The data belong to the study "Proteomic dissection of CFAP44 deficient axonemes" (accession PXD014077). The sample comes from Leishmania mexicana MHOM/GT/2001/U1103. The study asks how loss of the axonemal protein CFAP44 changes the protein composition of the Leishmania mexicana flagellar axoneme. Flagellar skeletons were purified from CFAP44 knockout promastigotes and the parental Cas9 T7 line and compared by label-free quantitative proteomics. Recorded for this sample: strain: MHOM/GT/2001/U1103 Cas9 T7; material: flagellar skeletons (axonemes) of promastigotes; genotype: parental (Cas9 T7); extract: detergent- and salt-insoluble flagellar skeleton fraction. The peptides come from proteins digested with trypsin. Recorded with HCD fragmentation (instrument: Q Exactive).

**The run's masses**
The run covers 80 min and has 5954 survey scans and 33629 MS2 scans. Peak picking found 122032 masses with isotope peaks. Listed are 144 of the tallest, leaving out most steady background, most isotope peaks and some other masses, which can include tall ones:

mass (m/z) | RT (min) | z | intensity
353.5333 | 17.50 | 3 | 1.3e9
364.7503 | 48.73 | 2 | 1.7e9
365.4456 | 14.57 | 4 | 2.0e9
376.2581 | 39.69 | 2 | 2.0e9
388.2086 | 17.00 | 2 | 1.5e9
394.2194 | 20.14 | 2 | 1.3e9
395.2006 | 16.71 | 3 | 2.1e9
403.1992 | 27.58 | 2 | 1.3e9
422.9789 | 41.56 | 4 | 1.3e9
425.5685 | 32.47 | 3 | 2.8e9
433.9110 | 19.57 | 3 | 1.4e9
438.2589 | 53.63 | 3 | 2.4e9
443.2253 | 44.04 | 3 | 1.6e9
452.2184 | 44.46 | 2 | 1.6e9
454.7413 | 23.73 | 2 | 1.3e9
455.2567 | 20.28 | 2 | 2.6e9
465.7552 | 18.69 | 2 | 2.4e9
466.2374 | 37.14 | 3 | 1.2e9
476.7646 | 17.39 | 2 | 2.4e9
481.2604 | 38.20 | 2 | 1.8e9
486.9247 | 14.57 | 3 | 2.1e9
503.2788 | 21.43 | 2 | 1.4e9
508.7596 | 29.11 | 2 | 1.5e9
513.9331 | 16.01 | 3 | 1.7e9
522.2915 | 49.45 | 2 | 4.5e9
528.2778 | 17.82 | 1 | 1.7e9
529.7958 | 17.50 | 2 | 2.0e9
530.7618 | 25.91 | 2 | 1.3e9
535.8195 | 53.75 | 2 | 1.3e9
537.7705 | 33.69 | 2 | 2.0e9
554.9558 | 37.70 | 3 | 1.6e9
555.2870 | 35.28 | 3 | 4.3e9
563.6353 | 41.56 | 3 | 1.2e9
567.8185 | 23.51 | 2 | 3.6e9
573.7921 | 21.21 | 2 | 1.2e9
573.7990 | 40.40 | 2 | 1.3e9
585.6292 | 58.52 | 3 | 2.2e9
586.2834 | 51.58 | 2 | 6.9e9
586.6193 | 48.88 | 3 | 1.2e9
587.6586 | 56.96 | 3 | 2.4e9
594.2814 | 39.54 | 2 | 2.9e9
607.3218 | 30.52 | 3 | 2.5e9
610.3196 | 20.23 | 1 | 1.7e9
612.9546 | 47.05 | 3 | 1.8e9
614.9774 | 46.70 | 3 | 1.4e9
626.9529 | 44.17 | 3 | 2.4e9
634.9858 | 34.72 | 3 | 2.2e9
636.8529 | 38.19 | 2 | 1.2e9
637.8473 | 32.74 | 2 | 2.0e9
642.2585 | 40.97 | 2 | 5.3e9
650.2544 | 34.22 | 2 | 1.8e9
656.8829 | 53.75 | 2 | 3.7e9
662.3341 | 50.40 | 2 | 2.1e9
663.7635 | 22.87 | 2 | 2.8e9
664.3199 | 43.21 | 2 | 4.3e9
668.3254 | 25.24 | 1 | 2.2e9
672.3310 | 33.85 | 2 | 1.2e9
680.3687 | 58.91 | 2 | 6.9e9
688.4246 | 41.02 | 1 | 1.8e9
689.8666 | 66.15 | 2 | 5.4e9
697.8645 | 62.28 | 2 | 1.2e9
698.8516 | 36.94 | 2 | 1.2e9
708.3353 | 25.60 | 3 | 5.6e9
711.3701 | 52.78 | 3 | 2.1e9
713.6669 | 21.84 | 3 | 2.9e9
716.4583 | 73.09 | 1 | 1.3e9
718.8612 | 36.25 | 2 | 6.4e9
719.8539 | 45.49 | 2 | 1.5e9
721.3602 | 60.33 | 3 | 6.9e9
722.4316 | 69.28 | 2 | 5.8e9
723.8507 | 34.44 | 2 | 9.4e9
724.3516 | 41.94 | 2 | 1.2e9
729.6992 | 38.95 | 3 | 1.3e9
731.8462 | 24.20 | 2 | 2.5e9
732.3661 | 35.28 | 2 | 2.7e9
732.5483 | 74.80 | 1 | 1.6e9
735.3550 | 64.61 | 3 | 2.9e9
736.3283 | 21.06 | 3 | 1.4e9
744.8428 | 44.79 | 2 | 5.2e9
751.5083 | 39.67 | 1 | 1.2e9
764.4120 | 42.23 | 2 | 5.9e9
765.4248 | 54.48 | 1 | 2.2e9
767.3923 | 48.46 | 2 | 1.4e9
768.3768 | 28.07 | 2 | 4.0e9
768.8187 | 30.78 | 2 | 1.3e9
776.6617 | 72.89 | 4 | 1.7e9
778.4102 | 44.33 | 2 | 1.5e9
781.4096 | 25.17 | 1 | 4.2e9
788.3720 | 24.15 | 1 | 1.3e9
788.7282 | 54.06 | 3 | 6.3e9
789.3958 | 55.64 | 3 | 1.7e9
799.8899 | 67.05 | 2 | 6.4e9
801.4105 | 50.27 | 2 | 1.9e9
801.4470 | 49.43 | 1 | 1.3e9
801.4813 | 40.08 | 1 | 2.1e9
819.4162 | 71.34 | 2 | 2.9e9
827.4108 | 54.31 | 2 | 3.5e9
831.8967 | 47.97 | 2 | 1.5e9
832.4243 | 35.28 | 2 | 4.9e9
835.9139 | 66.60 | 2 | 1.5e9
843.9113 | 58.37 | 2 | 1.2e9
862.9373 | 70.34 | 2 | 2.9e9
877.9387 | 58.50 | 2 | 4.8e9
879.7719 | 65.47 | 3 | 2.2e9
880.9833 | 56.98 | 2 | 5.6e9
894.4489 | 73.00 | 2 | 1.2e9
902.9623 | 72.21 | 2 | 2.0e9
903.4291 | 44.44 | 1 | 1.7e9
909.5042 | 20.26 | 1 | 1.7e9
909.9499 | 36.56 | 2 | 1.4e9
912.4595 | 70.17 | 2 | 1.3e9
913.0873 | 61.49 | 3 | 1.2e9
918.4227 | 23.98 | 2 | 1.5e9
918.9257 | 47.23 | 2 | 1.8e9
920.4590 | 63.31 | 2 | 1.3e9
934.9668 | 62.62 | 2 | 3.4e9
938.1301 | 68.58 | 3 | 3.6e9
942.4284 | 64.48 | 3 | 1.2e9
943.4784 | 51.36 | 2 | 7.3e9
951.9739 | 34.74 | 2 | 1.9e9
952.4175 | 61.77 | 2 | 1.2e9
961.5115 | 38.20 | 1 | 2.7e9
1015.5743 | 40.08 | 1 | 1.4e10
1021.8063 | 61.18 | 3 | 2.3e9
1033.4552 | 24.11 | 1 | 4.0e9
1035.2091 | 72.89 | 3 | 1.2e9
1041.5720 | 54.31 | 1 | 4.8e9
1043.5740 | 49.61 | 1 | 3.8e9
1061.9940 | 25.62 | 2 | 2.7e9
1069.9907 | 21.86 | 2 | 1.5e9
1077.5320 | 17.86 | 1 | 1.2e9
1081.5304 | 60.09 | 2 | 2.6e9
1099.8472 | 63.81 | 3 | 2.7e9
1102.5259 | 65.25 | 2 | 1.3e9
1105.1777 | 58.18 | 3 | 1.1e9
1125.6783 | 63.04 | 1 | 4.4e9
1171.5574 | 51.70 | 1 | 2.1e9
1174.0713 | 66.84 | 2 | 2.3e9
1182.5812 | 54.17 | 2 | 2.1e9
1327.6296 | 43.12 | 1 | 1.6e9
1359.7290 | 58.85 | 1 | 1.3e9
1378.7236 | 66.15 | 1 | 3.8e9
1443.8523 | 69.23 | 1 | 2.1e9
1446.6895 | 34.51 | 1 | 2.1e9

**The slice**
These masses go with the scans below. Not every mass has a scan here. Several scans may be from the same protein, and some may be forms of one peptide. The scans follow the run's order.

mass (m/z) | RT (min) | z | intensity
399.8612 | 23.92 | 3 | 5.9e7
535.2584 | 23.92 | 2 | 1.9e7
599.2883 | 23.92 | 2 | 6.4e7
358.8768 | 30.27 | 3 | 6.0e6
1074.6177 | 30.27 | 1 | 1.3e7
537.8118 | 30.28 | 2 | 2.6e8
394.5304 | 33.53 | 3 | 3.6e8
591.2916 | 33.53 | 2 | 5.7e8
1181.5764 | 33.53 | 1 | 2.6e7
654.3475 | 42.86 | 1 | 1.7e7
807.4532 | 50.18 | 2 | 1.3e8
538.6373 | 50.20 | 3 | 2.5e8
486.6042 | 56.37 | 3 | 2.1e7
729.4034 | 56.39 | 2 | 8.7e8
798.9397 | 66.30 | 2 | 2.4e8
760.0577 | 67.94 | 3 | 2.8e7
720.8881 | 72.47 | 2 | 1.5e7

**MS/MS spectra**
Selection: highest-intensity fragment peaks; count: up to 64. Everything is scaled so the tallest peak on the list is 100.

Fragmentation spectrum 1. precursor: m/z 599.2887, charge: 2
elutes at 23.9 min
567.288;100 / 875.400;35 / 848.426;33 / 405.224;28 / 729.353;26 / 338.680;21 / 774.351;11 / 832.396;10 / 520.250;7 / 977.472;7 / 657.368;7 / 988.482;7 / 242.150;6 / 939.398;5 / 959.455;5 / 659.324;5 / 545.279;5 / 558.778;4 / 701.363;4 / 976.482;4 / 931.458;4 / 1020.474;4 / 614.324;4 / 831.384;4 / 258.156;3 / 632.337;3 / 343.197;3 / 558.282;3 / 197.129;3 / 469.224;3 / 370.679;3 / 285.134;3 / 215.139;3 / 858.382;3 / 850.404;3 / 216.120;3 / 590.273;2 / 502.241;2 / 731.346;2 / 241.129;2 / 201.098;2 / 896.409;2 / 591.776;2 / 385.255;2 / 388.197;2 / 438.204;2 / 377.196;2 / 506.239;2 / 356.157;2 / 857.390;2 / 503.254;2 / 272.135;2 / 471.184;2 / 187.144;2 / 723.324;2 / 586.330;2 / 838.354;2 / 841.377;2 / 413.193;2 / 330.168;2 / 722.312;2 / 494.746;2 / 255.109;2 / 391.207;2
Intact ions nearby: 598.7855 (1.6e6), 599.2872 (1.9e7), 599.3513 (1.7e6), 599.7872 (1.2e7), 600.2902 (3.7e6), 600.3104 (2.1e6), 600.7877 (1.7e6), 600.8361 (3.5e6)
Fragment assignments:
* 469.224 = y3
* 370.679 = y5^2
* 242.150 = b3
* 343.197 = b4
* 614.324 = b6
* 729.353 = b7
* 258.156 = y2-64
* 405.224 = y3-64
* 520.250 = y4-64
* 723.324 = y5-17
* 338.680 = y5-64^2
* 838.354 = y6-17
* 939.398 = y7-17
* 959.455 = b9-64
* 586.330 = a6
* 567.288 = precursor-64^2
Likeliest peptide: GAITDRDFM[Oxidation]R
Conf.: 0.90

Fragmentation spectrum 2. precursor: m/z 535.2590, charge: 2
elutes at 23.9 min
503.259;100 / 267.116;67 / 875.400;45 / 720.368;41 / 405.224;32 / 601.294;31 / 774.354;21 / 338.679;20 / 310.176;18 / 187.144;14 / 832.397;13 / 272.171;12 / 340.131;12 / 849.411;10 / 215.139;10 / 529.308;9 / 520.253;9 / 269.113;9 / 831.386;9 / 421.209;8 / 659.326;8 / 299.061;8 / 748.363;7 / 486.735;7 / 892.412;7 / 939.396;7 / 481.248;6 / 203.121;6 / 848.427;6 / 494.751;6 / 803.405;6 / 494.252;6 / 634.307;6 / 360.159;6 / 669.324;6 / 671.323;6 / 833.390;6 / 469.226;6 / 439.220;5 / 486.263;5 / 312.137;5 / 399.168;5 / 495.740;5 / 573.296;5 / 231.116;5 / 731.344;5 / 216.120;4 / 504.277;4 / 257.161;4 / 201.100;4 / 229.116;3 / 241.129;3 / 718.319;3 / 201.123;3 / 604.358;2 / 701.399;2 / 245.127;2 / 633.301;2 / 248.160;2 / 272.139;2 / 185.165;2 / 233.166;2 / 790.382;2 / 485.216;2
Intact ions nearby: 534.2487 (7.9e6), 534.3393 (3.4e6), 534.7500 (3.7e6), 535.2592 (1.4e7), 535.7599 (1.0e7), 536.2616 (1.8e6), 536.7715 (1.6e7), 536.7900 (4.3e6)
Fragment assignments:
* 469.226 = y3
* 215.139 = b2
* 486.263 = b4
* 601.294 = b5
* 748.363 = b6
* 405.224 = y3-64
* 520.253 = y4-64
* 939.396 = y7-17
* 187.144 = a2
* 573.296 = a5
* 720.368 = a6
* 503.259 = precursor-64^2
Likeliest peptide: ITDRDFM[Oxidation]R
Conf.: 0.40

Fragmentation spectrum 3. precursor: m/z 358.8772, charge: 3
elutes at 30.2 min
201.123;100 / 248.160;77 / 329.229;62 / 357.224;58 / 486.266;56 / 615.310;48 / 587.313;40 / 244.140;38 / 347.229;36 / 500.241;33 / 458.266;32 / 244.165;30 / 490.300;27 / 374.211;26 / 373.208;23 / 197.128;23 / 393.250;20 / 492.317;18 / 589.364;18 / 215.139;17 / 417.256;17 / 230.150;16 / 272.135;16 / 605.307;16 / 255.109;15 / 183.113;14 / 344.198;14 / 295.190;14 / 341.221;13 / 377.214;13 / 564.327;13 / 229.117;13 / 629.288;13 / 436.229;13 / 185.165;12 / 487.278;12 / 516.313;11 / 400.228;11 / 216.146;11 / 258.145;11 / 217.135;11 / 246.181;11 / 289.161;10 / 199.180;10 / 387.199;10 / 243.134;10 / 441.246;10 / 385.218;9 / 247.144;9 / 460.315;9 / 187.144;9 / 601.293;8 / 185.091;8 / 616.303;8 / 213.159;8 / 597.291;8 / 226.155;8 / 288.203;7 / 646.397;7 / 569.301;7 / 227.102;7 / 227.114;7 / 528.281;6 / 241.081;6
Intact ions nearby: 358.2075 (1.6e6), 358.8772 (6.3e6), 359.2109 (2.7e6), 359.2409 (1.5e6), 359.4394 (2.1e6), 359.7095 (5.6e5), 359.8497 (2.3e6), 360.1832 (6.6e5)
Fragment assignments:
* 248.160 = y2
* 347.229 = y3
* 460.315 = y4
* 244.140 = b2
* 357.224 = b3
* 486.266 = b4
* 615.310 = b5
* 230.150 = y2-18
* 227.114 = b2-17
* 216.146 = a2
* 329.229 = a3
* 587.313 = a5
Likeliest peptide: RSLEEIVTK
Conf.: 0.99

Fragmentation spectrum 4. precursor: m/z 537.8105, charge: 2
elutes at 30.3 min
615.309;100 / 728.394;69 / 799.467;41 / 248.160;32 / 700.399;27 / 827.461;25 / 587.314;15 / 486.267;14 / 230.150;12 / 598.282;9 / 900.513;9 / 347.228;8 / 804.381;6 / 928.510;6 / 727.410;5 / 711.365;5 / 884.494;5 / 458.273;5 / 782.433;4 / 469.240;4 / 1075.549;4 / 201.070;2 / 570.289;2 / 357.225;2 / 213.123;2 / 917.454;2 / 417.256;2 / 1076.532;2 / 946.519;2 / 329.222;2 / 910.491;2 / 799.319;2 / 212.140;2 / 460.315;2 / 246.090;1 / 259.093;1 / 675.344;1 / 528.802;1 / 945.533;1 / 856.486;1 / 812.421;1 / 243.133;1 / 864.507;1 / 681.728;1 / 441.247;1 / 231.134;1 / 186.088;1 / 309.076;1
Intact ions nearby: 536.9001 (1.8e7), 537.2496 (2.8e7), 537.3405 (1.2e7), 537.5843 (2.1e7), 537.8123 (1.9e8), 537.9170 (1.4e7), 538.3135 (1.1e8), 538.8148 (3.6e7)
Same neutral mass as scan 3, at another charge and at about the same time. Shared peaks include that scan's b3, b4, b5, y2, y3 and y4.
Fragment assignments:
* 248.160 = y2
* 347.228 = y3
* 460.315 = y4
* 357.225 = b3
* 486.267 = b4
* 615.309 = b5
* 728.394 = b6
* 827.461 = b7
* 928.510 = b8
* 230.150 = y2-18
* 231.134 = y2-17
* 329.222 = y3-18
* 469.240 = b4-17
* 598.282 = b5-17
* 711.365 = b6-17
* 910.491 = b8-18
* 458.273 = a4
* 587.314 = a5
* 700.399 = a6
* 799.467 = a7
* 900.513 = a8
* 528.802 = precursor-18^2
* 243.133 = int. LE
* 259.093 = int. EE
Likeliest peptide: RSLEEIVTK
Conf.: 0.99

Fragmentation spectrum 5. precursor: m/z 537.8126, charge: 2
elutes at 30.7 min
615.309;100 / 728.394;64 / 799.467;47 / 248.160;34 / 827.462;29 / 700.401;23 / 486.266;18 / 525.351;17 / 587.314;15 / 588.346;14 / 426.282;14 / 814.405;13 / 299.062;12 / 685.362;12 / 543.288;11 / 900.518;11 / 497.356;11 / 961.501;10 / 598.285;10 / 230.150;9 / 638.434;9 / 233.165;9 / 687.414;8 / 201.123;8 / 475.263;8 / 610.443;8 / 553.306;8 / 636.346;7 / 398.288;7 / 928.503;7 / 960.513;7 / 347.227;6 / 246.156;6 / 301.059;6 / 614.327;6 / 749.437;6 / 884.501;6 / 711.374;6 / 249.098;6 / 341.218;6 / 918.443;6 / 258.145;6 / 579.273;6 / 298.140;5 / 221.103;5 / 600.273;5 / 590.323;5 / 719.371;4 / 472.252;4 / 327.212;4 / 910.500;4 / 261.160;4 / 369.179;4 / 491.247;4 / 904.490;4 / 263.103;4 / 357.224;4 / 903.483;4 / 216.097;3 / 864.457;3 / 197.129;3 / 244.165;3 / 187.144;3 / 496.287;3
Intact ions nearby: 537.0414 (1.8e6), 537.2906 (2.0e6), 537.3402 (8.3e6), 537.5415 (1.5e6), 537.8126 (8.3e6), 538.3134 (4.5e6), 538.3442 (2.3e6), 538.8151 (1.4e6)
The same neutral mass as scan 3, at another charge. The peaks in common include scan 3's b3, b4, b5, y2 and y3.
Fragment assignments:
* 248.160 = y2
* 347.227 = y3
* 357.224 = b3
* 486.266 = b4
* 615.309 = b5
* 728.394 = b6
* 827.462 = b7
* 928.503 = b8
* 230.150 = y2-18
* 598.285 = b5-17
* 910.500 = b8-18
* 587.314 = a5
* 700.401 = a6
* 799.467 = a7
* 900.518 = a8
* 201.123 = int. SL
Likeliest peptide: RSLEEIVTK
Conf.: 0.99

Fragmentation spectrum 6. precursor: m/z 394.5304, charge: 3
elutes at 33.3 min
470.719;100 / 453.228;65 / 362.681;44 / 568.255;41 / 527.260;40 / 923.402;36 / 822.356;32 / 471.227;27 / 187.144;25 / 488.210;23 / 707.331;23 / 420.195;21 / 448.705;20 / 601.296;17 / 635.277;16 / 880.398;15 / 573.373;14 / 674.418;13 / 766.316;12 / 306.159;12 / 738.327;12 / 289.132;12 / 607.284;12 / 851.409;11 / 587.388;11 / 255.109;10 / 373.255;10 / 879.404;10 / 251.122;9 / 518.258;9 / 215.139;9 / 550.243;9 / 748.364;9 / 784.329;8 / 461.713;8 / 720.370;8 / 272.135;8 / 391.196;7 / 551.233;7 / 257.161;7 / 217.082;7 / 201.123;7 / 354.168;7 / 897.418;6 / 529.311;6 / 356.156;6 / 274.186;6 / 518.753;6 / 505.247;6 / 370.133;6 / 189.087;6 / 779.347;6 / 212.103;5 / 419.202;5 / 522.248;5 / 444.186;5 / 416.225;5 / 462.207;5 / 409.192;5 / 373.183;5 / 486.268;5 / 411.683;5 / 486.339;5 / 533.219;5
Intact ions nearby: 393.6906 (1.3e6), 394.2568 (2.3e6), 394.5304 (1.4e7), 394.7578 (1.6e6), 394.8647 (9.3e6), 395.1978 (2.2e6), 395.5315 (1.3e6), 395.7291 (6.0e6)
Fragment assignments:
* 306.159 = y2
* 453.228 = y3
* 568.255 = y4
* 362.681 = y5^2
* 420.195 = y6^2
* 470.719 = y7^2
* 527.260 = y8^2
* 289.132 = y2-17
* 550.243 = y4-18
* 551.233 = y4-17
* 707.331 = y5-17
* 354.168 = y5-17^2
* 822.356 = y6-17
* 411.683 = y6-17^2
* 923.402 = y7-17
* 461.713 = y7-18^2
* 462.207 = y7-17^2
* 518.258 = y8-18^2
* 187.144 = int. IT-28
* 189.087 = int. TD-28
* 215.139 = int. IT
* 217.082 = int. TD
* 272.135 = int. DR
* 373.183 = int. TDR
* 419.202 = int. RDF
* 486.268 = int. ITDR
* 488.210 = int. TDRD
Likeliest peptide: GAITDRDFMR
Conf.: 0.99
Another precursor seems to contribute: LSTIVVR/2 at m/z 394.26, with b2 201.123, y2 274.186, y3 373.255, y4 486.339, y5 587.388, y6 674.418

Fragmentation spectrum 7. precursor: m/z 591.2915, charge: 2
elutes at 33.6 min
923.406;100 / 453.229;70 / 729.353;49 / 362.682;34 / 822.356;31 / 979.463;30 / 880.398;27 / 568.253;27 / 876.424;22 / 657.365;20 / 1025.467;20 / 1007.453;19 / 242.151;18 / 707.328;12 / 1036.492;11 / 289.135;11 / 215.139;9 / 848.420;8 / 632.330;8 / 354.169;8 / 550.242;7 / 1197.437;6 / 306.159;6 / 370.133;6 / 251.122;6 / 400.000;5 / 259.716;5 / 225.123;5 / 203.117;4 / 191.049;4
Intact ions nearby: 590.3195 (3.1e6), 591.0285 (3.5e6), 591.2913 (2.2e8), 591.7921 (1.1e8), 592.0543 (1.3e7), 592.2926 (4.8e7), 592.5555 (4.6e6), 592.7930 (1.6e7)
Same neutral mass as scan 6, in a different charge state and at about the same time. Recurring here: scan 6's y2, y3, y4 and y5^2.
Fragment assignments:
* 306.159 = y2
* 453.229 = y3
* 568.253 = y4
* 362.682 = y5^2
* 242.151 = b3
* 729.353 = b7
* 876.424 = b8
* 1007.453 = b9
* 289.135 = y2-17
* 550.242 = y4-18
* 707.328 = y5-17
* 354.169 = y5-17^2
* 822.356 = y6-17
* 923.406 = y7-17
* 1036.492 = y8-17
* 979.463 = a9
* 215.139 = int. IT
Likeliest peptide: GAITDRDFMR
Conf.: 0.99

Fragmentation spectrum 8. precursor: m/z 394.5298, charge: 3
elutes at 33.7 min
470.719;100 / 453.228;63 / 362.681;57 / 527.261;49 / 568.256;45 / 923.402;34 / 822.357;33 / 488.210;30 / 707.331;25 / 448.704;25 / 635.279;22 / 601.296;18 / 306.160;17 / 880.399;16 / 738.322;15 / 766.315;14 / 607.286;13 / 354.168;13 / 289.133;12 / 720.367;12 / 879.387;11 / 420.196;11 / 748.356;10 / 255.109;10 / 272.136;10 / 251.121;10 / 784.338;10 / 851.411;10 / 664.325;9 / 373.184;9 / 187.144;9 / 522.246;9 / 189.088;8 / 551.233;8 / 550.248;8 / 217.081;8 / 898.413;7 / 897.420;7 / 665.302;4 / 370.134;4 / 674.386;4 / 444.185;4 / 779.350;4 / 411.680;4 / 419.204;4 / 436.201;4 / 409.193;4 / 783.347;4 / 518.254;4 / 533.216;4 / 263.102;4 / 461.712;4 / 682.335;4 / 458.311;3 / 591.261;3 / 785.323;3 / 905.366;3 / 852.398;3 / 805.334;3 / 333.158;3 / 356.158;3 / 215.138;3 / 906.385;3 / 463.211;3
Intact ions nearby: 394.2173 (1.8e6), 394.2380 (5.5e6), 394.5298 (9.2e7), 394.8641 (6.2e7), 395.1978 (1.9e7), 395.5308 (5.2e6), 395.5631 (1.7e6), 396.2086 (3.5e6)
The same neutral mass as scan 7, at another charge and at about the same time. Recurring here: scan 7's y2, y3, y4 and y5^2.
Fragment assignments:
* 306.160 = y2
* 453.228 = y3
* 568.256 = y4
* 362.681 = y5^2
* 420.196 = y6^2
* 470.719 = y7^2
* 527.261 = y8^2
* 289.133 = y2-17
* 436.201 = y3-17
* 550.248 = y4-18
* 551.233 = y4-17
* 707.331 = y5-17
* 354.168 = y5-17^2
* 822.357 = y6-17
* 411.680 = y6-17^2
* 923.402 = y7-17
* 461.712 = y7-18^2
* 518.254 = y8-18^2
* 187.144 = int. IT-28
* 189.088 = int. TD-28
* 215.138 = int. IT
* 217.081 = int. TD
* 263.102 = int. DF
* 272.136 = int. DR
* 373.184 = int. TDR
* 419.204 = int. RDF
* 488.210 = int. TDRD
Likeliest peptide: GAITDRDFMR
Conf.: 0.99

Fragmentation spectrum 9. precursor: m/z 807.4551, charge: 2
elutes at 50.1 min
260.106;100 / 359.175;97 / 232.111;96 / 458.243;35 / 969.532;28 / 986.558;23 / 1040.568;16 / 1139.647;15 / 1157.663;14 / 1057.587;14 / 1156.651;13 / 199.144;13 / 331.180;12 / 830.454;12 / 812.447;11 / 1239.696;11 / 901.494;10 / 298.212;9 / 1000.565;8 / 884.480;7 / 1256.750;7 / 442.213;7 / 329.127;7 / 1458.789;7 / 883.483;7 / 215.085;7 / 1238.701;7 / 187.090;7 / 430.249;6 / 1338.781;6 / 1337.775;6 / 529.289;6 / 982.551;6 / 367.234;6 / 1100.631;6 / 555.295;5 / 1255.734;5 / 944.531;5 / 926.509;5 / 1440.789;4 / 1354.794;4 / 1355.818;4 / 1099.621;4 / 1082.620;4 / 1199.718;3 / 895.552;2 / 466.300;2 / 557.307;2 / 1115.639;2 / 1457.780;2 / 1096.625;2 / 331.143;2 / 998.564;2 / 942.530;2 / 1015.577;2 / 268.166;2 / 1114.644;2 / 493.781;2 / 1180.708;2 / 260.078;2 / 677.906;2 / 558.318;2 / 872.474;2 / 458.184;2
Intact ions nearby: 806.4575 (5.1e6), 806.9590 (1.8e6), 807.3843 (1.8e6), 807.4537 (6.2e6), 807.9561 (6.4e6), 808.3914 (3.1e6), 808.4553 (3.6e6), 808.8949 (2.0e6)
Fragment assignments:
* 986.558 = y8
* 493.781 = y8^2
* 1057.587 = y9
* 1156.651 = y10
* 1255.734 = y11
* 1354.794 = y12
* 677.906 = y12^2
* 260.106 = b2
* 359.175 = b3
* 458.243 = b4
* 557.307 = b5
* 872.474 = y7-17
* 969.532 = y8-17
* 1040.568 = y9-17
* 1139.647 = y10-17
* 1238.701 = y11-17
* 1337.775 = y12-17
* 232.111 = a2
* 331.180 = a3
* 430.249 = a4
* 199.144 = int. VV
* 268.166 = int. VAP
* 298.212 = int. VVV
* 329.127 = int. PAC[Carbamidomethyl]
* 367.234 = int. VVAP
* 442.213 = int. PAC[Carbamidomethyl]I
* 555.295 = int. PAC[Carbamidomethyl]II
* 1157.663 = y10 13C
* 1338.781 = y12-17 13C
Likeliest peptide: C[Carbamidomethyl]VVVVAPAC[Carbamidomethyl]IITRR
Conf.: 0.90

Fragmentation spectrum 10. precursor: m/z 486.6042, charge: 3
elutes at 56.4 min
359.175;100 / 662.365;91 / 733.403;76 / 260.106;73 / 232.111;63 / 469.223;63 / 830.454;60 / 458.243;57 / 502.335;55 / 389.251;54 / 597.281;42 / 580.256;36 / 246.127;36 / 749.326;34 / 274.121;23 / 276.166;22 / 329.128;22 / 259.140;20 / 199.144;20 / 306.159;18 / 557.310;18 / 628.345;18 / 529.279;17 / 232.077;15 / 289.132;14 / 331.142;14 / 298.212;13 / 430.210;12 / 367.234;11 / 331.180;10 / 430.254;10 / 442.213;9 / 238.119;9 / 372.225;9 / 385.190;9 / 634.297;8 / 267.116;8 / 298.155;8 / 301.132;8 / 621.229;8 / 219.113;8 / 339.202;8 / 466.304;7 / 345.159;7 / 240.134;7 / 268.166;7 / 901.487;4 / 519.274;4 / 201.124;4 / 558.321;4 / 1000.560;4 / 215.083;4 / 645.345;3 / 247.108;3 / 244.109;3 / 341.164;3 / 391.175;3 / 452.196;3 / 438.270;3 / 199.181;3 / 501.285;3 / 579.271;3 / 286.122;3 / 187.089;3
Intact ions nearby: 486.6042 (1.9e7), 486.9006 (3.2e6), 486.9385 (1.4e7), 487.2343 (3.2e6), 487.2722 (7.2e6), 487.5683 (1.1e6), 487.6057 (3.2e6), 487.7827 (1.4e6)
Relative to scan 9, the neutral mass is about 156.10 Da lighter. Recurring here: scan 9's b2, b3, b4 and b5. Shifted by that mass: scan 9's y8 to 830.454 (y7 here), y9 to 901.487 (y8 here), y10 to 1000.560 (y9 here).
Fragment assignments:
* 276.166 = y2
* 389.251 = y3
* 502.335 = y4
* 662.365 = y5
* 733.403 = y6
* 830.454 = y7
* 901.487 = y8
* 1000.560 = y9
* 260.106 = b2
* 359.175 = b3
* 458.243 = b4
* 557.310 = b5
* 628.345 = b6
* 259.140 = y2-17
* 372.225 = y3-17
* 645.345 = y5-17
* 341.164 = b3-18
* 232.111 = a2
* 331.180 = a3
* 199.144 = int. VV
* 232.077 = int. AC[Carbamidomethyl]
* 240.134 = int. APA
* 246.127 = int. C[Carbamidomethyl]I-28
* 268.166 = int. VAP
* 274.121 = int. C[Carbamidomethyl]I
* 298.212 = int. VVV
* 329.128 = int. PAC[Carbamidomethyl]
* 339.202 = int. VAPA
* 345.159 = int. AC[Carbamidomethyl]I
* 367.234 = int. VVAP
* 442.213 = int. PAC[Carbamidomethyl]I
Likeliest peptide: C[Carbamidomethyl]VVVVAPAC[Carbamidomethyl]IITR
Conf.: 0.99
Another precursor seems to contribute: KWGFDDLQYMR/3 at m/z 486.90, with y2 306.159, y3 469.223, b4 519.274, y4 597.281, b5 634.297, b6 749.326

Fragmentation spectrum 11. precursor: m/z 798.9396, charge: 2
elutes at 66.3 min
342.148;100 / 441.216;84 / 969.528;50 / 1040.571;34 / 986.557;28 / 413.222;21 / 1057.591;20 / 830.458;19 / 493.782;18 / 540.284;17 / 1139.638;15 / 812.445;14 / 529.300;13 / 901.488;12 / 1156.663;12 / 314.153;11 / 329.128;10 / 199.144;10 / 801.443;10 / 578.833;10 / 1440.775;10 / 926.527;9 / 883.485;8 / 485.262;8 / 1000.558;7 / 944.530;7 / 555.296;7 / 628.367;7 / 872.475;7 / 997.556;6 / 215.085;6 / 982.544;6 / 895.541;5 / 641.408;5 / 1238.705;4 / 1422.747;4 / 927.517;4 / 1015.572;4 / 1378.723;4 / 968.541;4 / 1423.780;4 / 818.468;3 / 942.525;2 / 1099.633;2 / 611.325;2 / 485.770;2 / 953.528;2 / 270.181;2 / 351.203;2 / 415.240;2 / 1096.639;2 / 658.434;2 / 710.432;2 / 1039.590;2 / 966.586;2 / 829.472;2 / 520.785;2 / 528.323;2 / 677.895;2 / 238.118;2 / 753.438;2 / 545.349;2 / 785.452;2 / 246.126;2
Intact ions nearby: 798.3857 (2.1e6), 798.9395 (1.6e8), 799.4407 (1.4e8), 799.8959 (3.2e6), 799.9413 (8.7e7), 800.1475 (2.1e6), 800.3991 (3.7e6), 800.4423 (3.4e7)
Against scan 9, the neutral mass is about 17.03 Da lighter. The peaks in common include scan 9's y8, y8^2, y9, y10 and y12^2. Moved by the same mass: that scan's b3 to 342.148, b4 to 441.216, b5 to 540.284.
Fragment assignments:
* 545.349 = y4
* 658.434 = y5
* 818.468 = y6
* 986.557 = y8
* 493.782 = y8^2
* 1057.591 = y9
* 529.300 = y9^2
* 1156.663 = y10
* 578.833 = y10^2
* 628.367 = y11^2
* 677.895 = y12^2
* 342.148 = b3
* 441.216 = b4
* 540.284 = b5
* 611.325 = b6
* 1422.747 = b13
* 415.240 = y3-17
* 528.323 = y4-17
* 641.408 = y5-17
* 801.443 = y6-17
* 872.475 = y7-17
* 968.541 = y8-18
* 969.528 = y8-17
* 485.262 = y8-17^2
* 1039.590 = y9-18
* 1040.571 = y9-17
* 520.785 = y9-17^2
* 1139.638 = y10-17
* 1238.705 = y11-17
* 215.085 = a2
* 314.153 = a3
* 413.222 = a4
* 199.144 = int. VV
* 270.181 = int. VVA
* 329.128 = int. PAC[Carbamidomethyl]
* 555.296 = int. PAC[Carbamidomethyl]II
Likeliest peptide: C[Pyro-carbamidomethyl]VVVVAPAC[Carbamidomethyl]IITRR
Conf.: 0.75

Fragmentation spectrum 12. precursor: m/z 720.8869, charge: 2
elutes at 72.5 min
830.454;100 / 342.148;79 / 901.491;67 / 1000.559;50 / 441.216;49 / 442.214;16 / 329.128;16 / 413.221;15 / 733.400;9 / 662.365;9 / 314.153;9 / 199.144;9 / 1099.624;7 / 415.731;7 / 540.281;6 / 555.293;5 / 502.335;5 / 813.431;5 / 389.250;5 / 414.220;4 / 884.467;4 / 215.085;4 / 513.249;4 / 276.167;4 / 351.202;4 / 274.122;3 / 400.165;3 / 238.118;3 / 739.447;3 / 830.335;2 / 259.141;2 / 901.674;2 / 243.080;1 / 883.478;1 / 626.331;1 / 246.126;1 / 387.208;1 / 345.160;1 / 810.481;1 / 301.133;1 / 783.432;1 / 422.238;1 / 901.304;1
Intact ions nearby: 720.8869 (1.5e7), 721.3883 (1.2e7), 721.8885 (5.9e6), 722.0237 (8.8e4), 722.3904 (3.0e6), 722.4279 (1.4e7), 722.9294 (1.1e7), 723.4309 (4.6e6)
Against scan 10, this peptide measures about 17.03 Da lighter. Recurring here: that scan's y2, y3, y4, y5, y6, y7, y8 and y9. Shifted by that mass: scan 10's b2 to 243.080, b3 to 342.148, b4 to 441.216, b5 to 540.281.
Fragment assignments:
* 276.167 = y2
* 389.250 = y3
* 502.335 = y4
* 662.365 = y5
* 733.400 = y6
* 830.454 = y7
* 415.731 = y7^2
* 901.491 = y8
* 1000.559 = y9
* 1099.624 = y10
* 243.080 = b2
* 342.148 = b3
* 441.216 = b4
* 540.281 = b5
* 259.141 = y2-17
* 813.431 = y7-17
* 883.478 = y8-18
* 884.467 = y8-17
* 215.085 = a2
* 314.153 = a3
* 413.221 = a4
* 199.144 = int. VV
* 246.126 = int. C[Carbamidomethyl]I-28
* 274.122 = int. C[Carbamidomethyl]I
* 329.128 = int. PAC[Carbamidomethyl]
* 345.160 = int. AC[Carbamidomethyl]I
* 387.208 = int. C[Carbamidomethyl]II
* 400.165 = int. APAC[Carbamidomethyl]
* 442.214 = int. PAC[Carbamidomethyl]I
* 555.293 = int. PAC[Carbamidomethyl]II
Likeliest peptide: C[Pyro-carbamidomethyl]VVVVAPAC[Carbamidomethyl]IITR
Conf.: 0.75

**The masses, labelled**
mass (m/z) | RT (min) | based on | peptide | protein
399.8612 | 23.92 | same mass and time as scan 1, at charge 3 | GAITDRDFM[Oxidation]R | I/6 autoantigen-like protein (E9AVX8)
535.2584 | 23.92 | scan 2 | ITDRDFM[Oxidation]R (only a guess) | I/6 autoantigen-like protein (E9AVX8), if the peptide is right
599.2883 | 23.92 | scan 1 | GAITDRDFM[Oxidation]R | I/6 autoantigen-like protein (E9AVX8)
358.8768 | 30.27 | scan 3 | RSLEEIVTK | I/6 autoantigen-like protein (E9AVX8)
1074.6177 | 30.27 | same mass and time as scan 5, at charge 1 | RSLEEIVTK | I/6 autoantigen-like protein (E9AVX8)
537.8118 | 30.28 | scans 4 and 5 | RSLEEIVTK | I/6 autoantigen-like protein (E9AVX8)
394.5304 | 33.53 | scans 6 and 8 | GAITDRDFMR | I/6 autoantigen-like protein (E9AVX8)
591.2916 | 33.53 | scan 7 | GAITDRDFMR | I/6 autoantigen-like protein (E9AVX8)
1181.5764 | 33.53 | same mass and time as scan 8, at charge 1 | GAITDRDFMR | I/6 autoantigen-like protein (E9AVX8)
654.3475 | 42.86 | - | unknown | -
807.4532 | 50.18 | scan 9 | C[Carbamidomethyl]VVVVAPAC[Carbamidomethyl]IITRR | I/6 autoantigen-like protein (E9AVX8)
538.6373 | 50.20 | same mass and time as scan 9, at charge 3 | C[Carbamidomethyl]VVVVAPAC[Carbamidomethyl]IITRR | I/6 autoantigen-like protein (E9AVX8)
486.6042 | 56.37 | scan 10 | C[Carbamidomethyl]VVVVAPAC[Carbamidomethyl]IITR | I/6 autoantigen-like protein (E9AVX8)
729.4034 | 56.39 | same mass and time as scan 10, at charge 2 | C[Carbamidomethyl]VVVVAPAC[Carbamidomethyl]IITR | I/6 autoantigen-like protein (E9AVX8)
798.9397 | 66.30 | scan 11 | C[Pyro-carbamidomethyl]VVVVAPAC[Carbamidomethyl]IITRR (uncertain) | I/6 autoantigen-like protein (E9AVX8), if the peptide is right
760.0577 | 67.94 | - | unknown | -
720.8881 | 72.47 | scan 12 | C[Pyro-carbamidomethyl]VVVVAPAC[Carbamidomethyl]IITR (uncertain) | I/6 autoantigen-like protein (E9AVX8), if the peptide is right

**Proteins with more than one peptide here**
- Scans 1, 3, 4, 5, 6, 7, 8, 9 and 10: 4 peptides of I/6 autoantigen-like protein (LMXM_22_1460, E9AVX8). These scans cover residues 82-103 and 129-138 of its 204 residues. Scans 2, 11 and 12 may belong here too.